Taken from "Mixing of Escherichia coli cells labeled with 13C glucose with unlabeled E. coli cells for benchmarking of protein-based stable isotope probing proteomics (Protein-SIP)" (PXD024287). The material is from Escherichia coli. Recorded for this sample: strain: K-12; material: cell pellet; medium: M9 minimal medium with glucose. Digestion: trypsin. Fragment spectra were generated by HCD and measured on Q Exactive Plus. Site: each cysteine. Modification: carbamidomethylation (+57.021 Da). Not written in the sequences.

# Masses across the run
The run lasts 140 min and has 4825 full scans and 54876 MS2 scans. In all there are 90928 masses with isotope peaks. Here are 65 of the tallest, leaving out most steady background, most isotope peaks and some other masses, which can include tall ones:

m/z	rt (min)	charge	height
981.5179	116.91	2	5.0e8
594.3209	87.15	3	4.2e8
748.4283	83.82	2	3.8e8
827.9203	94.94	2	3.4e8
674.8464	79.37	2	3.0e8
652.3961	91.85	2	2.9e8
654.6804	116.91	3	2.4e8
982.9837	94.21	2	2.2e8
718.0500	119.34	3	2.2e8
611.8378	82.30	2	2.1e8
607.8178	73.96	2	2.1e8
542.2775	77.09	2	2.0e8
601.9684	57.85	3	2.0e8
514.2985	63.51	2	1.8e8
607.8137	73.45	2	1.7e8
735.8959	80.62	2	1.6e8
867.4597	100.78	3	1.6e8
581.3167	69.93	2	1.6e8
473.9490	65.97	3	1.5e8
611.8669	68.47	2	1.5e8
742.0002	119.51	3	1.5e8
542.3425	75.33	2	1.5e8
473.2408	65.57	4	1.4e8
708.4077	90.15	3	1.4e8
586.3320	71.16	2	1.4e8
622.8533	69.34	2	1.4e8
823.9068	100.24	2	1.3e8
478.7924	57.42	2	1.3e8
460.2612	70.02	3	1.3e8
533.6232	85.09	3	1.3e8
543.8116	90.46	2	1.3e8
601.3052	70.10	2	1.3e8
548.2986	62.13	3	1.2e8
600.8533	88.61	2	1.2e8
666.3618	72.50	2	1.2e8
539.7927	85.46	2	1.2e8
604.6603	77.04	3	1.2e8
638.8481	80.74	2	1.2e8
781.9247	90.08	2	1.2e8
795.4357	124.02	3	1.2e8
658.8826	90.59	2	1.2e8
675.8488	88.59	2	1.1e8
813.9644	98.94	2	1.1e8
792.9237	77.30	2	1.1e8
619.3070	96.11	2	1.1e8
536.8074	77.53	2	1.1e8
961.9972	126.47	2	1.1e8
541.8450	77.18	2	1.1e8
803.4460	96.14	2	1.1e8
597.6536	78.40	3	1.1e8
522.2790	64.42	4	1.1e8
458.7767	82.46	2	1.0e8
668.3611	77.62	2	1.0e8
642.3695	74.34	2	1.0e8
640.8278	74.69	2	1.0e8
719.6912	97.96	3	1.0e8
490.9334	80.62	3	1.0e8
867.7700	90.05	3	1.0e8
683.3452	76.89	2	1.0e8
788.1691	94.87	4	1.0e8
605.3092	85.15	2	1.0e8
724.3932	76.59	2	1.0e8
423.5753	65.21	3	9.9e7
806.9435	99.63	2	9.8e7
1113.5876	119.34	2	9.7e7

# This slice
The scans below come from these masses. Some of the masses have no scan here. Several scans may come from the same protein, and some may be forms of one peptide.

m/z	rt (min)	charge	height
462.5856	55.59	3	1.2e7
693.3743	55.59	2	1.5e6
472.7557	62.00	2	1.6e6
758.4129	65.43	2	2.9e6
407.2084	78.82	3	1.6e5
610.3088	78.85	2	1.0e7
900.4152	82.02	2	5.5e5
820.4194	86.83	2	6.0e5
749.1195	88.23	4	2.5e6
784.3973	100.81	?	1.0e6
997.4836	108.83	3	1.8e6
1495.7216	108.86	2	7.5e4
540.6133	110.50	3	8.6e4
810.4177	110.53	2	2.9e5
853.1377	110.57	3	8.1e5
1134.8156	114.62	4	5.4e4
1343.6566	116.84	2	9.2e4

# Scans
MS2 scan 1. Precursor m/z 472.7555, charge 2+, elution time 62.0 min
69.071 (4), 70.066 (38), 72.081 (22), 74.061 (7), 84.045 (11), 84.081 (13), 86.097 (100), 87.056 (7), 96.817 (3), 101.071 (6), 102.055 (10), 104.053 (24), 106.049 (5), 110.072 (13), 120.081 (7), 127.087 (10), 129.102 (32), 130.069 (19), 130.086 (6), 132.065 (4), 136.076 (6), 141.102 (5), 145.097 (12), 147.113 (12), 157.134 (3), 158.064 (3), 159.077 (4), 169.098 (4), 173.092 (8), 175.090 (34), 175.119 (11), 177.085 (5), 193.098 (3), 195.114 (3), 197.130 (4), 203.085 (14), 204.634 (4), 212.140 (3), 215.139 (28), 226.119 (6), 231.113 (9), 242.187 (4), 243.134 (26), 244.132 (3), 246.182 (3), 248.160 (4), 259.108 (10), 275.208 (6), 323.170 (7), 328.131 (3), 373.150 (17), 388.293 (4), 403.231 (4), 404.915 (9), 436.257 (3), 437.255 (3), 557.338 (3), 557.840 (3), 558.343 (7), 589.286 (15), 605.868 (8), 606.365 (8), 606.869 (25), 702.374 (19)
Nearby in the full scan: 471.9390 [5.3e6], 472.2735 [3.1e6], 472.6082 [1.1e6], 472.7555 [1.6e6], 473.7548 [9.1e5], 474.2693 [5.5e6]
Candidate: IELGEIDR
Reliability: probable, 95%
Other contenders: -
Source protein: Enterobactin synthase component F (entF, P11454)
Matched peaks:
69.071 4 n/a
70.066 38 n/a
72.081 22 n/a
74.061 7 n/a
84.045 11 E-H2O immonium
84.081 13 n/a
86.097 100 L/I immonium
87.056 7 n/a
96.817 3 n/a
101.071 6 n/a
102.055 10 E immonium
104.053 24 n/a
106.049 5 n/a
110.072 13 n/a
120.081 7 n/a
127.087 10 n/a
129.102 32 n/a
130.069 19 n/a
130.086 6 n/a
132.065 4 n/a
136.076 6 n/a
141.102 5 n/a
145.097 12 n/a
147.113 12 n/a
157.134 3 n/a
158.064 3 n/a
159.077 4 n/a
169.098 4 n/a
173.092 8 n/a
175.090 34 n/a
175.119 11 y1
177.085 5 n/a
193.098 3 n/a
195.114 3 n/a
197.130 4 n/a
203.085 14 n/a
204.634 4 n/a
212.140 3 n/a
215.139 28 a2
226.119 6 n/a
231.113 9 n/a
242.187 4 n/a
243.134 26 b2
244.132 3 n/a
246.182 3 n/a
248.160 4 n/a
259.108 10 n/a
275.208 6 n/a
323.170 7 n/a
328.131 3 n/a
373.150 17 n/a
388.293 4 n/a
403.231 4 y3
404.915 9 n/a
436.257 3 n/a
437.255 3 n/a
557.338 3 n/a
557.840 3 n/a
558.343 7 n/a
589.286 15 y5
605.868 8 n/a
606.365 8 n/a
606.869 25 n/a
702.374 19 y6

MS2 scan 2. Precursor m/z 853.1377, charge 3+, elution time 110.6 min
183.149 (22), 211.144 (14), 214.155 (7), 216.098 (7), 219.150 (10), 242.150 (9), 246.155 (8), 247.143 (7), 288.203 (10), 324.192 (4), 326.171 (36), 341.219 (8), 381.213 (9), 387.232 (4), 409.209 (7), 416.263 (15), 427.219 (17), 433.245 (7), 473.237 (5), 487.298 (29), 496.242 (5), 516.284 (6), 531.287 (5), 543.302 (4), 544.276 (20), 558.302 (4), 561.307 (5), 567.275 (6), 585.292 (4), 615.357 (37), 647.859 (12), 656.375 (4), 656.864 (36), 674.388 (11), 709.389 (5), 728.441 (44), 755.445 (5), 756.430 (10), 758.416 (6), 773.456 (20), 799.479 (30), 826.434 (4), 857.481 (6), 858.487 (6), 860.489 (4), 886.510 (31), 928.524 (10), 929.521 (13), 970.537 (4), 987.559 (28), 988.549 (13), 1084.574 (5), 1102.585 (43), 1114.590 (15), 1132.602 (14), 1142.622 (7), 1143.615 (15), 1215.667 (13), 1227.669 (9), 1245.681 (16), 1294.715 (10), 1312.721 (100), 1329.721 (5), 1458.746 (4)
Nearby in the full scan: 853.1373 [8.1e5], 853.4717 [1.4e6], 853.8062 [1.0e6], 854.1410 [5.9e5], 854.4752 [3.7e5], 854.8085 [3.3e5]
Candidate: QLVGYLVSQSGLPLDTSALQAQLR
Reliability: secure, 99%
Other contenders: -
Source protein: Enterobactin synthase component F (entF, P11454)
Matched peaks:
183.149 22 internal-LP-CO
211.144 14 internal-LP
214.155 7 a2
216.098 7 internal-SQ
219.150 10 n/a
242.150 9 b2
246.155 8 n/a
247.143 7 n/a
288.203 10 y2
324.192 4 b3-NH3
326.171 36 internal-PLD
341.219 8 b3
381.213 9 b4-NH3
387.232 4 n/a
409.209 7 n/a
416.263 15 y3
427.219 17 internal-PLDT
433.245 7 internal-LVGY
473.237 5 n/a
487.298 29 y4
496.242 5 n/a
516.284 6 n/a
531.287 5 n/a
543.302 4 n/a
544.276 20 b5-NH3
558.302 4 n/a
561.307 5 b5
567.275 6 n/a
585.292 4 internal-PLDTSA
615.357 37 y5
647.859 12 y12-H2O(2+)
656.375 4 b6-H2O
656.864 36 y12(2+)
674.388 11 b6
709.389 5 n/a
728.441 44 y6
755.445 5 b7-H2O
756.430 10 b7-NH3
758.416 6 n/a
773.456 20 b7
799.479 30 y7
826.434 4 n/a
857.481 6 n/a
858.487 6 n/a
860.489 4 b8
886.510 31 y8
928.524 10 n/a
929.521 13 n/a
970.537 4 b9-H2O
987.559 28 y9
988.549 13 b9
1084.574 5 y10-H2O
1102.585 43 y10
1114.590 15 b11-H2O
1132.602 14 b11
1142.622 7 n/a
1143.615 15 n/a
1215.667 13 y11
1227.669 9 b12-H2O
1245.681 16 b12
1294.715 10 y12-H2O
1312.721 100 y12
1329.721 5 n/a
1458.746 4 n/a

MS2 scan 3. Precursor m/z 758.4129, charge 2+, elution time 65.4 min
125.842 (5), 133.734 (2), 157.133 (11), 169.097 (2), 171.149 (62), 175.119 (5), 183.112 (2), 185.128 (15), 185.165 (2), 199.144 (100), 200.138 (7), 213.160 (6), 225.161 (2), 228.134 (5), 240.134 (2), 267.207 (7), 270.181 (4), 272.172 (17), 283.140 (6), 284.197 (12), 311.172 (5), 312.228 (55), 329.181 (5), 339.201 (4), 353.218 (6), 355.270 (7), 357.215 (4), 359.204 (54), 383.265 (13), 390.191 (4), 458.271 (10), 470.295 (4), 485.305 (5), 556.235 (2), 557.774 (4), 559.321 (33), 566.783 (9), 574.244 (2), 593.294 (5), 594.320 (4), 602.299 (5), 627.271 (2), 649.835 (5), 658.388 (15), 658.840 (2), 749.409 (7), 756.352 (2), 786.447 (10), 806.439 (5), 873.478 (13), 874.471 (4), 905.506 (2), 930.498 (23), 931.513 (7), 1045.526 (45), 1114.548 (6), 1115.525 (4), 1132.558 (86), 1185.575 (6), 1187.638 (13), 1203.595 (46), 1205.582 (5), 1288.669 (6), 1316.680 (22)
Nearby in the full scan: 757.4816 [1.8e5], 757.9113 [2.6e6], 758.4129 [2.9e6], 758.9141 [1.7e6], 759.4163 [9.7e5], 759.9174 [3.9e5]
Candidate: QVTPGQVMVASTVAK
Reliability: probable, 90%
Other contenders: -
Source protein: Enterobactin synthase component F (entF, P11454)
Matched peaks:
125.842 5 n/a
133.734 2 n/a
157.133 11 n/a
169.097 2 n/a
171.149 62 n/a
175.119 5 n/a
183.112 2 n/a
185.128 15 n/a
185.165 2 n/a
199.144 100 n/a
200.138 7 a2
213.160 6 n/a
225.161 2 n/a
228.134 5 b2
240.134 2 n/a
267.207 7 n/a
270.181 4 n/a
272.172 17 n/a
283.140 6 n/a
284.197 12 n/a
311.172 5 b3-H2O
312.228 55 n/a
329.181 5 b3
339.201 4 n/a
353.218 6 n/a
355.270 7 n/a
357.215 4 n/a
359.204 54 n/a
383.265 13 n/a
390.191 4 n/a
458.271 10 n/a
470.295 4 n/a
485.305 5 n/a
556.235 2 n/a
557.774 4 n/a
559.321 33 n/a
566.783 9 n/a
574.244 2 n/a
593.294 5 b6-H2O
594.320 4 y12(2+)
602.299 5 n/a
627.271 2 n/a
649.835 5 n/a
658.388 15 n/a
658.840 2 n/a
749.409 7 precursor-H2O(2+)
756.352 2 n/a
786.447 10 n/a
806.439 5 y8
873.478 13 n/a
874.471 4 n/a
905.506 2 y9
930.498 23 n/a
931.513 7 n/a
1045.526 45 n/a
1114.548 6 n/a
1115.525 4 n/a
1132.558 86 n/a
1185.575 6 n/a
1187.638 13 y12
1203.595 46 n/a
1205.582 5 n/a
1288.669 6 y13
1316.680 22 n/a

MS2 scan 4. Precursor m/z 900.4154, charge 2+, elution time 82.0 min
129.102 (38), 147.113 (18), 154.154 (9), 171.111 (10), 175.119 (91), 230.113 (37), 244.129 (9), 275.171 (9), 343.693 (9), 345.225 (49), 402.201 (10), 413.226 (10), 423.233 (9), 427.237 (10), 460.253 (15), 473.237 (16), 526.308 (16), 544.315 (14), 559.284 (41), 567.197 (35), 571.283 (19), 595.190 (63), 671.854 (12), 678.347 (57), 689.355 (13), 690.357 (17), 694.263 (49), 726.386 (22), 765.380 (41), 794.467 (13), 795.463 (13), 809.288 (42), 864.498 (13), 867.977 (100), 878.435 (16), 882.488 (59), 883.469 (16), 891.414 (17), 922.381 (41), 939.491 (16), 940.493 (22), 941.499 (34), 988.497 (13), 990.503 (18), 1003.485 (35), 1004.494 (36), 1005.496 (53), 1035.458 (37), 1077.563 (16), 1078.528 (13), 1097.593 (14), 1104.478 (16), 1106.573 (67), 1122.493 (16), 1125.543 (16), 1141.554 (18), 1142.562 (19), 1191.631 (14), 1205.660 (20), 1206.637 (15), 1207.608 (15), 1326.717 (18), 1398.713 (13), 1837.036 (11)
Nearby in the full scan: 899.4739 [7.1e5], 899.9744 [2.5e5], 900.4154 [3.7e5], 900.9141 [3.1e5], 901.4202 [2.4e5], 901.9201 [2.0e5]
Candidate: (-17.03)-QDCAHVDIISPGTFEK
Reliability: secure, 99%
Other contenders: -
Source protein: Enterobactin synthase component F (entF, P11454)
Matched peaks:
129.102 38 y1-H2O
147.113 18 y1
154.154 9 n/a
171.111 10 n/a
175.119 91 n/a
230.113 37 n/a
244.129 9 n/a
275.171 9 n/a
343.693 9 n/a
345.225 49 n/a
402.201 10 n/a
413.226 10 n/a
423.233 9 n/a
427.237 10 n/a
460.253 15 n/a
473.237 16 n/a
526.308 16 n/a
544.315 14 n/a
559.284 41 n/a
567.197 35 a5
571.283 19 n/a
595.190 63 b5
671.854 12 y12(2+)
678.347 57 y6
689.355 13 n/a
690.357 17 n/a
694.263 49 b6
726.386 22 n/a
765.380 41 y7
794.467 13 n/a
795.463 13 n/a
809.288 42 b7
864.498 13 n/a
867.977 100 n/a
878.435 16 n/a
882.488 59 n/a
883.469 16 n/a
891.414 17 precursor-H2O(2+)
922.381 41 b8
939.491 16 n/a
940.493 22 n/a
941.499 34 n/a
988.497 13 n/a
990.503 18 n/a
1003.485 35 n/a
1004.494 36 n/a
1005.496 53 n/a
1035.458 37 b9
1077.563 16 n/a
1078.528 13 n/a
1097.593 14 n/a
1104.478 16 b10-H2O
1106.573 67 y10
1122.493 16 b10
1125.543 16 n/a
1141.554 18 n/a
1142.562 19 n/a
1191.631 14 n/a
1205.660 20 y11
1206.637 15 n/a
1207.608 15 n/a
1326.717 18 n/a
1398.713 13 n/a
1837.036 11 n/a

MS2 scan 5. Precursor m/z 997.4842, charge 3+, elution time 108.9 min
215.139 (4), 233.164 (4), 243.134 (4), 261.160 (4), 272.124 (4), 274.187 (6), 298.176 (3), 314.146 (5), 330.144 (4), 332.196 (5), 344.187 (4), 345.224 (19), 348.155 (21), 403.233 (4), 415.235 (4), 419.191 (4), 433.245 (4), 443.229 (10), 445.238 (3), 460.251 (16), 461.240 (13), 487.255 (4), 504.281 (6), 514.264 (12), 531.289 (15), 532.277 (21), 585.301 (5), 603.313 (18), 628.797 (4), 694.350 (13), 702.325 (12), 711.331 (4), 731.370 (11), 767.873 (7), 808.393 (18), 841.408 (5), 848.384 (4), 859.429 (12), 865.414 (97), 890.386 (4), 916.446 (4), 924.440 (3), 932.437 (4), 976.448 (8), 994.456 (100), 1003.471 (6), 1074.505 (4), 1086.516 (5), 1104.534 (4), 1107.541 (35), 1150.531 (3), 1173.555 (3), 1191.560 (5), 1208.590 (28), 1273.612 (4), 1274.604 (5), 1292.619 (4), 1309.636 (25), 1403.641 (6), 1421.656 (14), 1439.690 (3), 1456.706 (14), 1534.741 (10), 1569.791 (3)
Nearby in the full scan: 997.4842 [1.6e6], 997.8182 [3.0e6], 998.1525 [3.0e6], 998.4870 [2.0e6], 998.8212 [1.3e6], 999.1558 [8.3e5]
Candidate: EAFLAAQQGSTSTELFTTIEGNYADAVR
Reliability: secure, 99%
Other contenders: -
Source protein: Enterobactin synthase component F (entF, P11454)
Matched peaks:
215.139 4 internal-TI
233.164 4 internal-FL-CO
243.134 4 internal-EL
261.160 4 internal-FL
272.124 4 n/a
274.187 6 y2
298.176 3 n/a
314.146 5 internal-QQG
330.144 4 b3-H2O
332.196 5 internal-AFL
344.187 4 n/a
345.224 19 y3
348.155 21 b3
403.233 4 internal-AFLA
415.235 4 n/a
419.191 4 n/a
433.245 4 a4
443.229 10 b4-H2O
445.238 3 n/a
460.251 16 y4
461.240 13 b4
487.255 4 n/a
504.281 6 a5
514.264 12 b5-H2O
531.289 15 y5
532.277 21 b5
585.301 5 b6-H2O
603.313 18 b6
628.797 4 n/a
694.350 13 y6
702.325 12 n/a
711.331 4 n/a
731.370 11 b7
767.873 7 n/a
808.393 18 y7
841.408 5 n/a
848.384 4 y8-NH3
859.429 12 b8
865.414 97 y8
890.386 4 n/a
916.446 4 b9
924.440 3 n/a
932.437 4 n/a
976.448 8 y9-H2O
994.456 100 y9
1003.471 6 n/a
1074.505 4 n/a
1086.516 5 b11-H2O
1104.534 4 b11
1107.541 35 y10
1150.531 3 n/a
1173.555 3 b12-H2O
1191.560 5 b12
1208.590 28 y11
1273.612 4 n/a
1274.604 5 b13-H2O
1292.619 4 b13
1309.636 25 y12
1403.641 6 b14-H2O
1421.656 14 b14
1439.690 3 y13-NH3
1456.706 14 y13
1534.741 10 b15
1569.791 3 y14

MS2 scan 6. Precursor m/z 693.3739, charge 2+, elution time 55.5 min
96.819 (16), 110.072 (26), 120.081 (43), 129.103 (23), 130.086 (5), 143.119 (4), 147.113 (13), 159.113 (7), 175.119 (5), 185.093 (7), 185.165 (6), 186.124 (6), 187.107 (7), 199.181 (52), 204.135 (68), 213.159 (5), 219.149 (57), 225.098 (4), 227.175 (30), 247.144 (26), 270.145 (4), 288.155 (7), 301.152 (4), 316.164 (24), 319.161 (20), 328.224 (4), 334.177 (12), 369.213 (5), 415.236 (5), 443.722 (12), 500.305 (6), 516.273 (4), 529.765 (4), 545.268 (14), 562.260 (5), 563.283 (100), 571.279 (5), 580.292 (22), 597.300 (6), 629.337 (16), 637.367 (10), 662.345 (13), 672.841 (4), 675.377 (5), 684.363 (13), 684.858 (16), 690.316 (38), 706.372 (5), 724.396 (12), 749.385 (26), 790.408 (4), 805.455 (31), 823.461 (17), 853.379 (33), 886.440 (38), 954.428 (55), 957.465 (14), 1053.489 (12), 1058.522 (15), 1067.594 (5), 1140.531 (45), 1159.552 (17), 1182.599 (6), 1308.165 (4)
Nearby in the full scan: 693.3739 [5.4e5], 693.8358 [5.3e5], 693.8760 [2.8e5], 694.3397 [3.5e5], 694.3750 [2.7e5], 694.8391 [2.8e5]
Candidate: LLTTAHSVPFDGK
Reliability: secure, 99%
Other contenders: -
Source protein: Enterobactin synthase component F (entF, P11454)
Matched peaks:
96.819 16 n/a
110.072 26 H immonium
120.081 43 F immonium
129.103 23 y1-H2O
130.086 5 y1-NH3
143.119 4 n/a
147.113 13 y1
159.113 7 n/a
175.119 5 n/a
185.093 7 n/a
185.165 6 n/a
186.124 6 y2-H2O
187.107 7 y2-NH3
199.181 52 a2
204.135 68 y2
213.159 5 n/a
219.149 57 n/a
225.098 4 internal-HS
227.175 30 b2
247.144 26 n/a
270.145 4 n/a
288.155 7 n/a
301.152 4 y3-H2O
316.164 24 n/a
319.161 20 y3
328.224 4 b3
334.177 12 n/a
369.213 5 n/a
415.236 5 n/a
443.722 12 y8(2+)
500.305 6 b5
516.273 4 n/a
529.765 4 y10(2+)
545.268 14 y5-H2O
562.260 5 n/a
563.283 100 y5
571.279 5 y11-H2O(2+)
580.292 22 y11(2+)
597.300 6 n/a
629.337 16 n/a
637.367 10 b6
662.345 13 y6
672.841 4 n/a
675.377 5 n/a
684.363 13 precursor-H2O(2+)
684.858 16 precursor-NH3(2+)
690.316 38 n/a
706.372 5 n/a
724.396 12 b7
749.385 26 y7
790.408 4 n/a
805.455 31 b8-H2O
823.461 17 b8
853.379 33 n/a
886.440 38 y8
954.428 55 n/a
957.465 14 y9
1053.489 12 n/a
1058.522 15 y10
1067.594 5 b10
1140.531 45 n/a
1159.552 17 y11
1182.599 6 b11
1308.165 4 n/a
Probably co-isolated: FVSVTYGANSGER/2 at m/z 693.84, with y1 = 175.119 | b2 = 247.144 | b3 = 334.177 | y5 = 562.260 | y7 = 690.316 | y8 = 853.379 | y9 = 954.428 | y10 = 1053.489 | y11 = 1140.531

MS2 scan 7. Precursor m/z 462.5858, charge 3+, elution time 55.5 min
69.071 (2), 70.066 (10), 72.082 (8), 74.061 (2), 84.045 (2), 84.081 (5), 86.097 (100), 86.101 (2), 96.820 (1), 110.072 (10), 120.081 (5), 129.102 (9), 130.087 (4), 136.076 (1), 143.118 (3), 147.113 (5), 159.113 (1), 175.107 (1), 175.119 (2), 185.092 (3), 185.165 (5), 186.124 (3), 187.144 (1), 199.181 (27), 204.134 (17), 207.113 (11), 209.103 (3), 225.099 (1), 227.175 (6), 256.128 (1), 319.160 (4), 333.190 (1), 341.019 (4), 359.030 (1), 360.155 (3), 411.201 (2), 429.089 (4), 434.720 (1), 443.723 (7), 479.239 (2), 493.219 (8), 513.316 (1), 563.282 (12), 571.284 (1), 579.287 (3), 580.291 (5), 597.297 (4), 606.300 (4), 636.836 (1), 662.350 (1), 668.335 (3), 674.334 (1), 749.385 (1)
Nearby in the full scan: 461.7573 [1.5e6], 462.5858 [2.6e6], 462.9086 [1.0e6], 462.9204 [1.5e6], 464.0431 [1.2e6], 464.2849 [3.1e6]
Same neutral mass as scan 6, in a different charge state and at about the same time. Shared peaks include that scan's y1, y2, y3, y5, y6, y7, y8(2+) and y11(2+).
Candidate: LLTTAHSVPFDGK
Reliability: secure, 99%
Other contenders: -
Source protein: Enterobactin synthase component F (entF, P11454)
Matched peaks:
69.071 2 n/a
70.066 10 P immonium
72.082 8 V immonium
74.061 2 y1(2+)
84.045 2 n/a
84.081 5 K-NH3 immonium
86.097 100 L/I immonium
86.101 2 n/a
96.820 1 n/a
110.072 10 H immonium
120.081 5 F immonium
129.102 9 y1-H2O
130.087 4 y1-NH3
136.076 1 n/a
143.118 3 n/a
147.113 5 y1
159.113 1 n/a
175.107 1 n/a
175.119 2 n/a
185.092 3 n/a
185.165 5 n/a
186.124 3 y2-H2O
187.144 1 n/a
199.181 27 a2
204.134 17 y2
207.113 11 n/a
209.103 3 internal-AH
225.099 1 internal-HS
227.175 6 b2
256.128 1 n/a
319.160 4 y3
333.190 1 n/a
341.019 4 n/a
359.030 1 n/a
360.155 3 internal-PFD
411.201 2 internal-TTAH
429.089 4 n/a
434.720 1 y8-H2O(2+)
443.723 7 y8(2+)
479.239 2 y9(2+)
493.219 8 n/a
513.316 1 n/a
563.282 12 y5
571.284 1 y11-H2O(2+)
579.287 3 n/a
580.291 5 y11(2+)
597.297 4 n/a
606.300 4 n/a
636.836 1 y12(2+)
662.350 1 y6
668.335 3 n/a
674.334 1 n/a
749.385 1 y7
Probably co-isolated: EVRPDAIICTGR/3 at m/z 462.91, with y1 = 175.119 | y3 = 333.190 | y4 = 493.219 | b5 = 597.297 | y5 = 606.300 | b6 = 668.335

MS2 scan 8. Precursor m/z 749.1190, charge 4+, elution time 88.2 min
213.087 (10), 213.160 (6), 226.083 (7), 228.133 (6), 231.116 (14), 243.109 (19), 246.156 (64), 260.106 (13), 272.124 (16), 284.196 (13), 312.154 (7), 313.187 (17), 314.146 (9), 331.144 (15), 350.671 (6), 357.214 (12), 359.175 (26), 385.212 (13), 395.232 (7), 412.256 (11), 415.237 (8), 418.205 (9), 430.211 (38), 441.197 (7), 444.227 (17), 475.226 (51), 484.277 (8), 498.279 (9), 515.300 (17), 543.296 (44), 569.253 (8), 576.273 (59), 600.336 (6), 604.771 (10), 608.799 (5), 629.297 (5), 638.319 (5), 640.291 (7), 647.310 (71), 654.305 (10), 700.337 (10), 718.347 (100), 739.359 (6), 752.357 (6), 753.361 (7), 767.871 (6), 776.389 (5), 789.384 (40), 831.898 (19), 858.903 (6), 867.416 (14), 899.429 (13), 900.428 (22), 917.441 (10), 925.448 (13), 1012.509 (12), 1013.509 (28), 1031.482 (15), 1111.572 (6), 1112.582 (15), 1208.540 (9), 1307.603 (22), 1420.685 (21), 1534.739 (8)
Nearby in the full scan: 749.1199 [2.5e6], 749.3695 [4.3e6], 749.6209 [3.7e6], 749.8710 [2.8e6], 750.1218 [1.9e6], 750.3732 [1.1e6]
Candidate: VMQALPDVEQAVTHACVINQAAATGGDAR
Reliability: secure, 99%
Other contenders: -
Source protein: Enterobactin synthase component F (entF, P11454)
Matched peaks:
213.087 10 internal-PD
213.160 6 internal-VI
226.083 7 n/a
228.133 6 internal-IN
231.116 14 b2
243.109 19 internal-NQ
246.156 64 y2
260.106 13 internal-MQ
272.124 16 n/a
284.196 13 n/a
312.154 7 internal-PDV
313.187 17 internal-QAL
314.146 9 internal-NQA
331.144 15 internal-MQA
350.671 6 y8-H2O(2+)
357.214 12 n/a
359.175 26 b3
385.212 13 n/a
395.232 7 n/a
412.256 11 n/a
415.237 8 n/a
418.205 9 y4
430.211 38 b4
441.197 7 internal-PDVE
444.227 17 internal-MQAL
475.226 51 y5
484.277 8 n/a
498.279 9 n/a
515.300 17 a5
543.296 44 b5
569.253 8 internal-PDVEQ
576.273 59 y6
600.336 6 n/a
604.771 10 n/a
608.799 5 n/a
629.297 5 y7-H2O
638.319 5 n/a
640.291 7 internal-PDVEQA
647.310 71 y7
654.305 10 n/a
700.337 10 y8-H2O
718.347 100 y8
739.359 6 n/a
752.357 6 n/a
753.361 7 n/a
767.871 6 n/a
776.389 5 n/a
789.384 40 y9
831.898 19 n/a
858.903 6 n/a
867.416 14 n/a
899.429 13 y10-H2O
900.428 22 n/a
917.441 10 y10
925.448 13 b17(2+)
1012.509 12 n/a
1013.509 28 n/a
1031.482 15 y11
1111.572 6 n/a
1112.582 15 n/a
1208.540 9 n/a
1307.603 22 n/a
1420.685 21 n/a
1534.739 8 n/a
Probably co-isolated: VGDIVIFNDGYGVK/2 at m/z 748.39, with b3 = 272.124 | b5 = 484.277 | y7 = 752.357 | y9 = 1012.509 | y10 = 1111.572

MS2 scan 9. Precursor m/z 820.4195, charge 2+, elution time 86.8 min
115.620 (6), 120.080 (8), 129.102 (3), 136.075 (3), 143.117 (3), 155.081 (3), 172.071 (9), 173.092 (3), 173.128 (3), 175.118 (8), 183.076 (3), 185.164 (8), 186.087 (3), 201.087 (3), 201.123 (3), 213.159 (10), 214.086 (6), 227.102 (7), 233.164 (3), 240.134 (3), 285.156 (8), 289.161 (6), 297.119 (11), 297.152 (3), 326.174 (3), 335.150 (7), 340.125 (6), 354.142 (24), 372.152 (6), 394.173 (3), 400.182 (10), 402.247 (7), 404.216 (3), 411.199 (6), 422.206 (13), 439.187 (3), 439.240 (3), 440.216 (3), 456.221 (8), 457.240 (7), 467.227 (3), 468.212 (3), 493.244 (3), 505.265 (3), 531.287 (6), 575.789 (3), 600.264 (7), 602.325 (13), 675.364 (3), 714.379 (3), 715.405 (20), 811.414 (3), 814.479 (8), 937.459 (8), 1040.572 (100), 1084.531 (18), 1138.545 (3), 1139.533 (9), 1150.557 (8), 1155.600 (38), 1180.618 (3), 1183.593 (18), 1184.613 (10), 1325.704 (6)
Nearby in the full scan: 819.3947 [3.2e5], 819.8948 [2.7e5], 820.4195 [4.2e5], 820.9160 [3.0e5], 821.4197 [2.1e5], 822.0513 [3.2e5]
Candidate: EANGLDPEVLAEINR
Reliability: secure, 99%
Other contenders: -
Source protein: Enterobactin synthase component F (entF, P11454)
Matched peaks:
115.620 6 n/a
120.080 8 n/a
129.102 3 n/a
136.075 3 n/a
143.117 3 n/a
155.081 3 n/a
172.071 9 internal-NG
173.092 3 a2
173.128 3 n/a
175.118 8 y1
183.076 3 b2-H2O
185.164 8 internal-VL-CO
186.087 3 internal-AN
201.087 3 b2
201.123 3 n/a
213.159 10 internal-VL
214.086 6 n/a
227.102 7 internal-PE
233.164 3 n/a
240.134 3 n/a
285.156 8 internal-NGL
289.161 6 y2
297.119 11 b3-H2O
297.152 3 n/a
326.174 3 n/a
335.150 7 n/a
340.125 6 n/a
354.142 24 b4-H2O
372.152 6 b4
394.173 3 n/a
400.182 10 internal-NGLD
402.247 7 y3
404.216 3 n/a
411.199 6 n/a
422.206 13 n/a
439.187 3 n/a
439.240 3 n/a
440.216 3 n/a
456.221 8 n/a
457.240 7 n/a
467.227 3 b5-H2O
468.212 3 b5-NH3
493.244 3 n/a
505.265 3 n/a
531.287 6 y4
575.789 3 n/a
600.264 7 b6
602.325 13 y5
675.364 3 n/a
714.379 3 n/a
715.405 20 y6
811.414 3 precursor-H2O(2+)
814.479 8 y7
937.459 8 n/a
1040.572 100 y9
1084.531 18 n/a
1138.545 3 n/a
1139.533 9 n/a
1150.557 8 n/a
1155.600 38 y10
1180.618 3 n/a
1183.593 18 n/a
1184.613 10 n/a
1325.704 6 y12

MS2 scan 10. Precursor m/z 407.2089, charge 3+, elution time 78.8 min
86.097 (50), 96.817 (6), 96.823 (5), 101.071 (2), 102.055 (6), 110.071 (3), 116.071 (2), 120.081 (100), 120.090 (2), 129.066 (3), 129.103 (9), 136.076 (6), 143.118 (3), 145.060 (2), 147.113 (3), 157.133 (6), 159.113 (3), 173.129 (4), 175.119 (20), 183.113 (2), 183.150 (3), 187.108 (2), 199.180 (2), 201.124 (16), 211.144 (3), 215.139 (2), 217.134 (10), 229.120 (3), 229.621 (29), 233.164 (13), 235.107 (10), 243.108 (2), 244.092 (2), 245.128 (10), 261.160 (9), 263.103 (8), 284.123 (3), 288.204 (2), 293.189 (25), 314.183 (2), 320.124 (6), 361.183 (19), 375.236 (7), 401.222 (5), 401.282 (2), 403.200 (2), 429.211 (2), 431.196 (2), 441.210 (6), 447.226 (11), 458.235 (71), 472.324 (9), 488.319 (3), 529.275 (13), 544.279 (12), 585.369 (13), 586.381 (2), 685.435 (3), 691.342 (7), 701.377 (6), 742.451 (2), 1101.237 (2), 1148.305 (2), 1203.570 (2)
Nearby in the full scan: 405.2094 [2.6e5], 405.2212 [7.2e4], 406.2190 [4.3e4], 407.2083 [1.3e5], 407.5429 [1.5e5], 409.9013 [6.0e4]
Candidate: FIADPFAPGER
Reliability: secure, 99%
Other contenders: -
Source protein: Enterobactin synthase component F (entF, P11454)
Matched peaks:
86.097 50 L/I immonium
96.817 6 n/a
96.823 5 n/a
101.071 2 n/a
102.055 6 E immonium
110.071 3 n/a
116.071 2 n/a
120.081 100 F immonium
120.090 2 n/a
129.066 3 n/a
129.103 9 n/a
136.076 6 n/a
143.118 3 n/a
145.060 2 n/a
147.113 3 n/a
157.133 6 n/a
159.113 3 n/a
173.129 4 n/a
175.119 20 y1
183.113 2 n/a
183.150 3 n/a
187.108 2 n/a
199.180 2 n/a
201.124 16 n/a
211.144 3 n/a
215.139 2 n/a
217.134 10 internal-PF-CO
229.120 3 n/a
229.621 29 y4(2+)
233.164 13 a2
235.107 10 n/a
243.108 2 n/a
244.092 2 n/a
245.128 10 internal-PF
261.160 9 b2
263.103 8 n/a
284.123 3 internal-ADP
288.204 2 n/a
293.189 25 n/a
314.183 2 b3-H2O
320.124 6 n/a
361.183 19 y3
375.236 7 n/a
401.222 5 n/a
401.282 2 n/a
403.200 2 n/a
429.211 2 b4-H2O
431.196 2 n/a
441.210 6 y4-NH3
447.226 11 b4
458.235 71 y4
472.324 9 n/a
488.319 3 n/a
529.275 13 y5
544.279 12 b5
585.369 13 n/a
586.381 2 n/a
685.435 3 n/a
691.342 7 b6
701.377 6 n/a
742.451 2 n/a
1101.237 2 n/a
1148.305 2 n/a
1203.570 2 n/a

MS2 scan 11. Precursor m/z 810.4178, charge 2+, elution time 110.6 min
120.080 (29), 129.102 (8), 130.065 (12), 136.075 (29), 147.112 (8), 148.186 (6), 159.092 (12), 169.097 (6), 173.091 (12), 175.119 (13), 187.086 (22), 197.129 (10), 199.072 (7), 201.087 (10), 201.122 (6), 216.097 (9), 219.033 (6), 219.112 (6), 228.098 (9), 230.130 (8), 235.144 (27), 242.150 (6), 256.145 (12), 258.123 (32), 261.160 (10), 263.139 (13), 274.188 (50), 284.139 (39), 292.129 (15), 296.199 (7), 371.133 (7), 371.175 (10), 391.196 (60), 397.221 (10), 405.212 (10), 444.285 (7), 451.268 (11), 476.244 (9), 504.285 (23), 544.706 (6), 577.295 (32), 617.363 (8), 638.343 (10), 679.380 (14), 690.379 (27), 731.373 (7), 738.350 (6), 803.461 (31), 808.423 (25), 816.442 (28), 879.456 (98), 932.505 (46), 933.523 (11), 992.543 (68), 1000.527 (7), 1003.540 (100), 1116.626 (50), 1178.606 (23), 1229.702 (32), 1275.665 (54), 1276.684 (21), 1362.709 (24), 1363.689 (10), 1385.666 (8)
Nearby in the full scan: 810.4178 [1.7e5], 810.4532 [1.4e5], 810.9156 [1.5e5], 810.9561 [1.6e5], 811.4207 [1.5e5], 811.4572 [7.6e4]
Candidate: AWSPWIAELDIYR
Reliability: secure, 99%
Other contenders: -
Source protein: Enterobactin synthase component F (entF, P11454)
Matched peaks:
120.080 29 n/a
129.102 8 n/a
130.065 12 n/a
136.075 29 Y immonium
147.112 8 n/a
148.186 6 n/a
159.092 12 W immonium
169.097 6 n/a
173.091 12 n/a
175.119 13 y1
187.086 22 n/a
197.129 10 n/a
199.072 7 n/a
201.087 10 n/a
201.122 6 n/a
216.097 9 n/a
219.033 6 n/a
219.112 6 n/a
228.098 9 n/a
230.130 8 a2
235.144 27 n/a
242.150 6 n/a
256.145 12 n/a
258.123 32 b2
261.160 10 n/a
263.139 13 n/a
274.188 50 n/a
284.139 39 n/a
292.129 15 n/a
296.199 7 n/a
371.133 7 n/a
371.175 10 internal-WSP
391.196 60 n/a
397.221 10 internal-PWI
405.212 10 n/a
444.285 7 n/a
451.268 11 y3
476.244 9 n/a
504.285 23 n/a
544.706 6 n/a
577.295 32 n/a
617.363 8 n/a
638.343 10 y10(2+)
679.380 14 y5
690.379 27 n/a
731.373 7 n/a
738.350 6 n/a
803.461 31 n/a
808.423 25 y6
816.442 28 n/a
879.456 98 y7
932.505 46 n/a
933.523 11 n/a
992.543 68 y8
1000.527 7 n/a
1003.540 100 n/a
1116.626 50 n/a
1178.606 23 y9
1229.702 32 n/a
1275.665 54 y10
1276.684 21 n/a
1362.709 24 y11
1363.689 10 n/a
1385.666 8 n/a

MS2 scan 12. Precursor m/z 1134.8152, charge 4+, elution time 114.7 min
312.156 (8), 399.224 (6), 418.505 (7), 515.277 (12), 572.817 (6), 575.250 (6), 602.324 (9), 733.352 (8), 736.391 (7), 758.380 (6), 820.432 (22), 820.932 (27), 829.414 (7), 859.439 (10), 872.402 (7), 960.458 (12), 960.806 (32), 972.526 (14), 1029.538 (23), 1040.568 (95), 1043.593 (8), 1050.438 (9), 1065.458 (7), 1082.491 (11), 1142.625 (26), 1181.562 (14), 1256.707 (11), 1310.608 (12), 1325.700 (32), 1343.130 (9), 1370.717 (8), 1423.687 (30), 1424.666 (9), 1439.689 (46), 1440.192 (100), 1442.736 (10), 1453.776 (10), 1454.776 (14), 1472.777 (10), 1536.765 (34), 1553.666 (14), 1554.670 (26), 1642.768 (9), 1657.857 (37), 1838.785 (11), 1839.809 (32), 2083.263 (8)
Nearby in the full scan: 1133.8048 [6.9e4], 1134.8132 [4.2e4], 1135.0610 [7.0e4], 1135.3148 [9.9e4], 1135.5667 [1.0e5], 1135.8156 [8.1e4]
Candidate: ARGEQVAFLGLLDTWPPETQNWQEKEAN(+0.98)GLDPEVLAEINR at M+1
Reliability: favoured, 75%
Other contenders: ARGEQVAFLGLLDTWPPETQN(+0.98)WQEKEANGLDPEVLAEINR at M+1 (outside chance, 10%)
Source protein: Enterobactin synthase component F (entF, P11454)
Matched peaks under the best match:
312.156 8 n/a
399.224 6 y7-NH3(2+)
418.505 7 n/a
515.277 12 b10(2+)
572.817 6 n/a
575.250 6 n/a
602.324 9 y5
733.352 8 n/a
736.391 7 b14(2+)
758.380 6 n/a
820.432 22 b15-H2O(2+)
820.932 27 b15-NH3(2+)
829.414 7 n/a
859.439 10 b8
872.402 7 n/a
960.458 12 n/a
960.806 32 n/a
972.526 14 b9
1029.538 23 b10
1040.568 95 y9
1043.593 8 n/a
1050.438 9 n/a
1065.458 7 n/a
1082.491 11 n/a
1142.625 26 b11
1181.562 14 n/a
1256.707 11 n/a
1310.608 12 n/a
1325.700 32 y12
1343.130 9 n/a
1370.717 8 b13
1423.687 30 y13-NH3
1424.666 9 n/a
1439.689 46 y25(2+)
1440.192 100 y25(2+) iso1
1442.736 10 n/a
1453.776 10 b14-H2O
1454.776 14 b14-NH3
1472.777 10 n/a
1536.765 34 n/a
1553.666 14 n/a
1554.670 26 n/a
1642.768 9 n/a
1657.857 37 b15
1838.785 11 n/a
1839.809 32 n/a
2083.263 8 n/a

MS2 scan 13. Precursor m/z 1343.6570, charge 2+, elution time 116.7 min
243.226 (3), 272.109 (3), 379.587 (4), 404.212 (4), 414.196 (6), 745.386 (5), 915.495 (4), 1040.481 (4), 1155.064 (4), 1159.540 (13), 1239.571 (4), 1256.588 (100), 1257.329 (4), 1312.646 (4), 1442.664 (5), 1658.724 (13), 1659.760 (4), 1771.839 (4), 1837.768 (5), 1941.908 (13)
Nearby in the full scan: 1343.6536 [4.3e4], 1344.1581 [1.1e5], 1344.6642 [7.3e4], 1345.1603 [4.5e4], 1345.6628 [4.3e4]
Candidate: GEQVAFLGLLDTWPPETQNWQEK
Reliability: probable, 90%
Other contenders: -
Source protein: Enterobactin synthase component F (entF, P11454)
Matched peaks:
243.226 3 n/a
272.109 3 n/a
379.587 4 n/a
404.212 4 y3
414.196 6 b4
745.386 5 b7
915.495 4 b9
1040.481 4 n/a
1155.064 4 n/a
1159.540 13 y9
1239.571 4 y10-NH3
1256.588 100 y10
1257.329 4 n/a
1312.646 4 n/a
1442.664 5 y11
1658.724 13 y13
1659.760 4 n/a
1771.839 4 y14
1837.768 5 n/a
1941.908 13 y16

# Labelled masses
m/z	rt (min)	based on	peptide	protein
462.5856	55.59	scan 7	LLTTAHSVPFDGK	entF
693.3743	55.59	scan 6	LLTTAHSVPFDGK	entF
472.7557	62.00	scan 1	IELGEIDR	entF
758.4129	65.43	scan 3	QVTPGQVMVASTVAK	entF
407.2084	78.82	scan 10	FIADPFAPGER	entF
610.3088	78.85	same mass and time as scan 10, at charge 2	FIADPFAPGER	entF
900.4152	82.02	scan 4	(-17.03)-QDCAHVDIISPGTFEK	entF
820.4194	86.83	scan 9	EANGLDPEVLAEINR	entF
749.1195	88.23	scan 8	VMQALPDVEQAVTHACVINQAAATGGDAR	entF
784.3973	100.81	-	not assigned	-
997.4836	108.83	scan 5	EAFLAAQQGSTSTELFTTIEGNYADAVR	entF
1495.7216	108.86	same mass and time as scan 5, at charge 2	EAFLAAQQGSTSTELFTTIEGNYADAVR	entF
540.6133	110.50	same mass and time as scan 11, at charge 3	AWSPWIAELDIYR	entF
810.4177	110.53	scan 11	AWSPWIAELDIYR	entF
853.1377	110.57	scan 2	QLVGYLVSQSGLPLDTSALQAQLR	entF
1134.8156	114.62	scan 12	ARGEQVAFLGLLDTWPPETQNWQEKEAN(+0.98)GLDPEVLAEINR at M+1 (uncertain)	entF
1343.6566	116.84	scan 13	GEQVAFLGLLDTWPPETQNWQEK	entF

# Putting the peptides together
- Scans 1, 2, 3, 4, 5, 6, 7, 8, 9, 10, 11, 12 and 13: 12 peptides of Enterobactin synthase component F (entF, P11454). These scans cover residues 824-834, 867-927, 1023-1037, 1153-1192, 1195-1235 and 1254-1282 of its 1293 residues.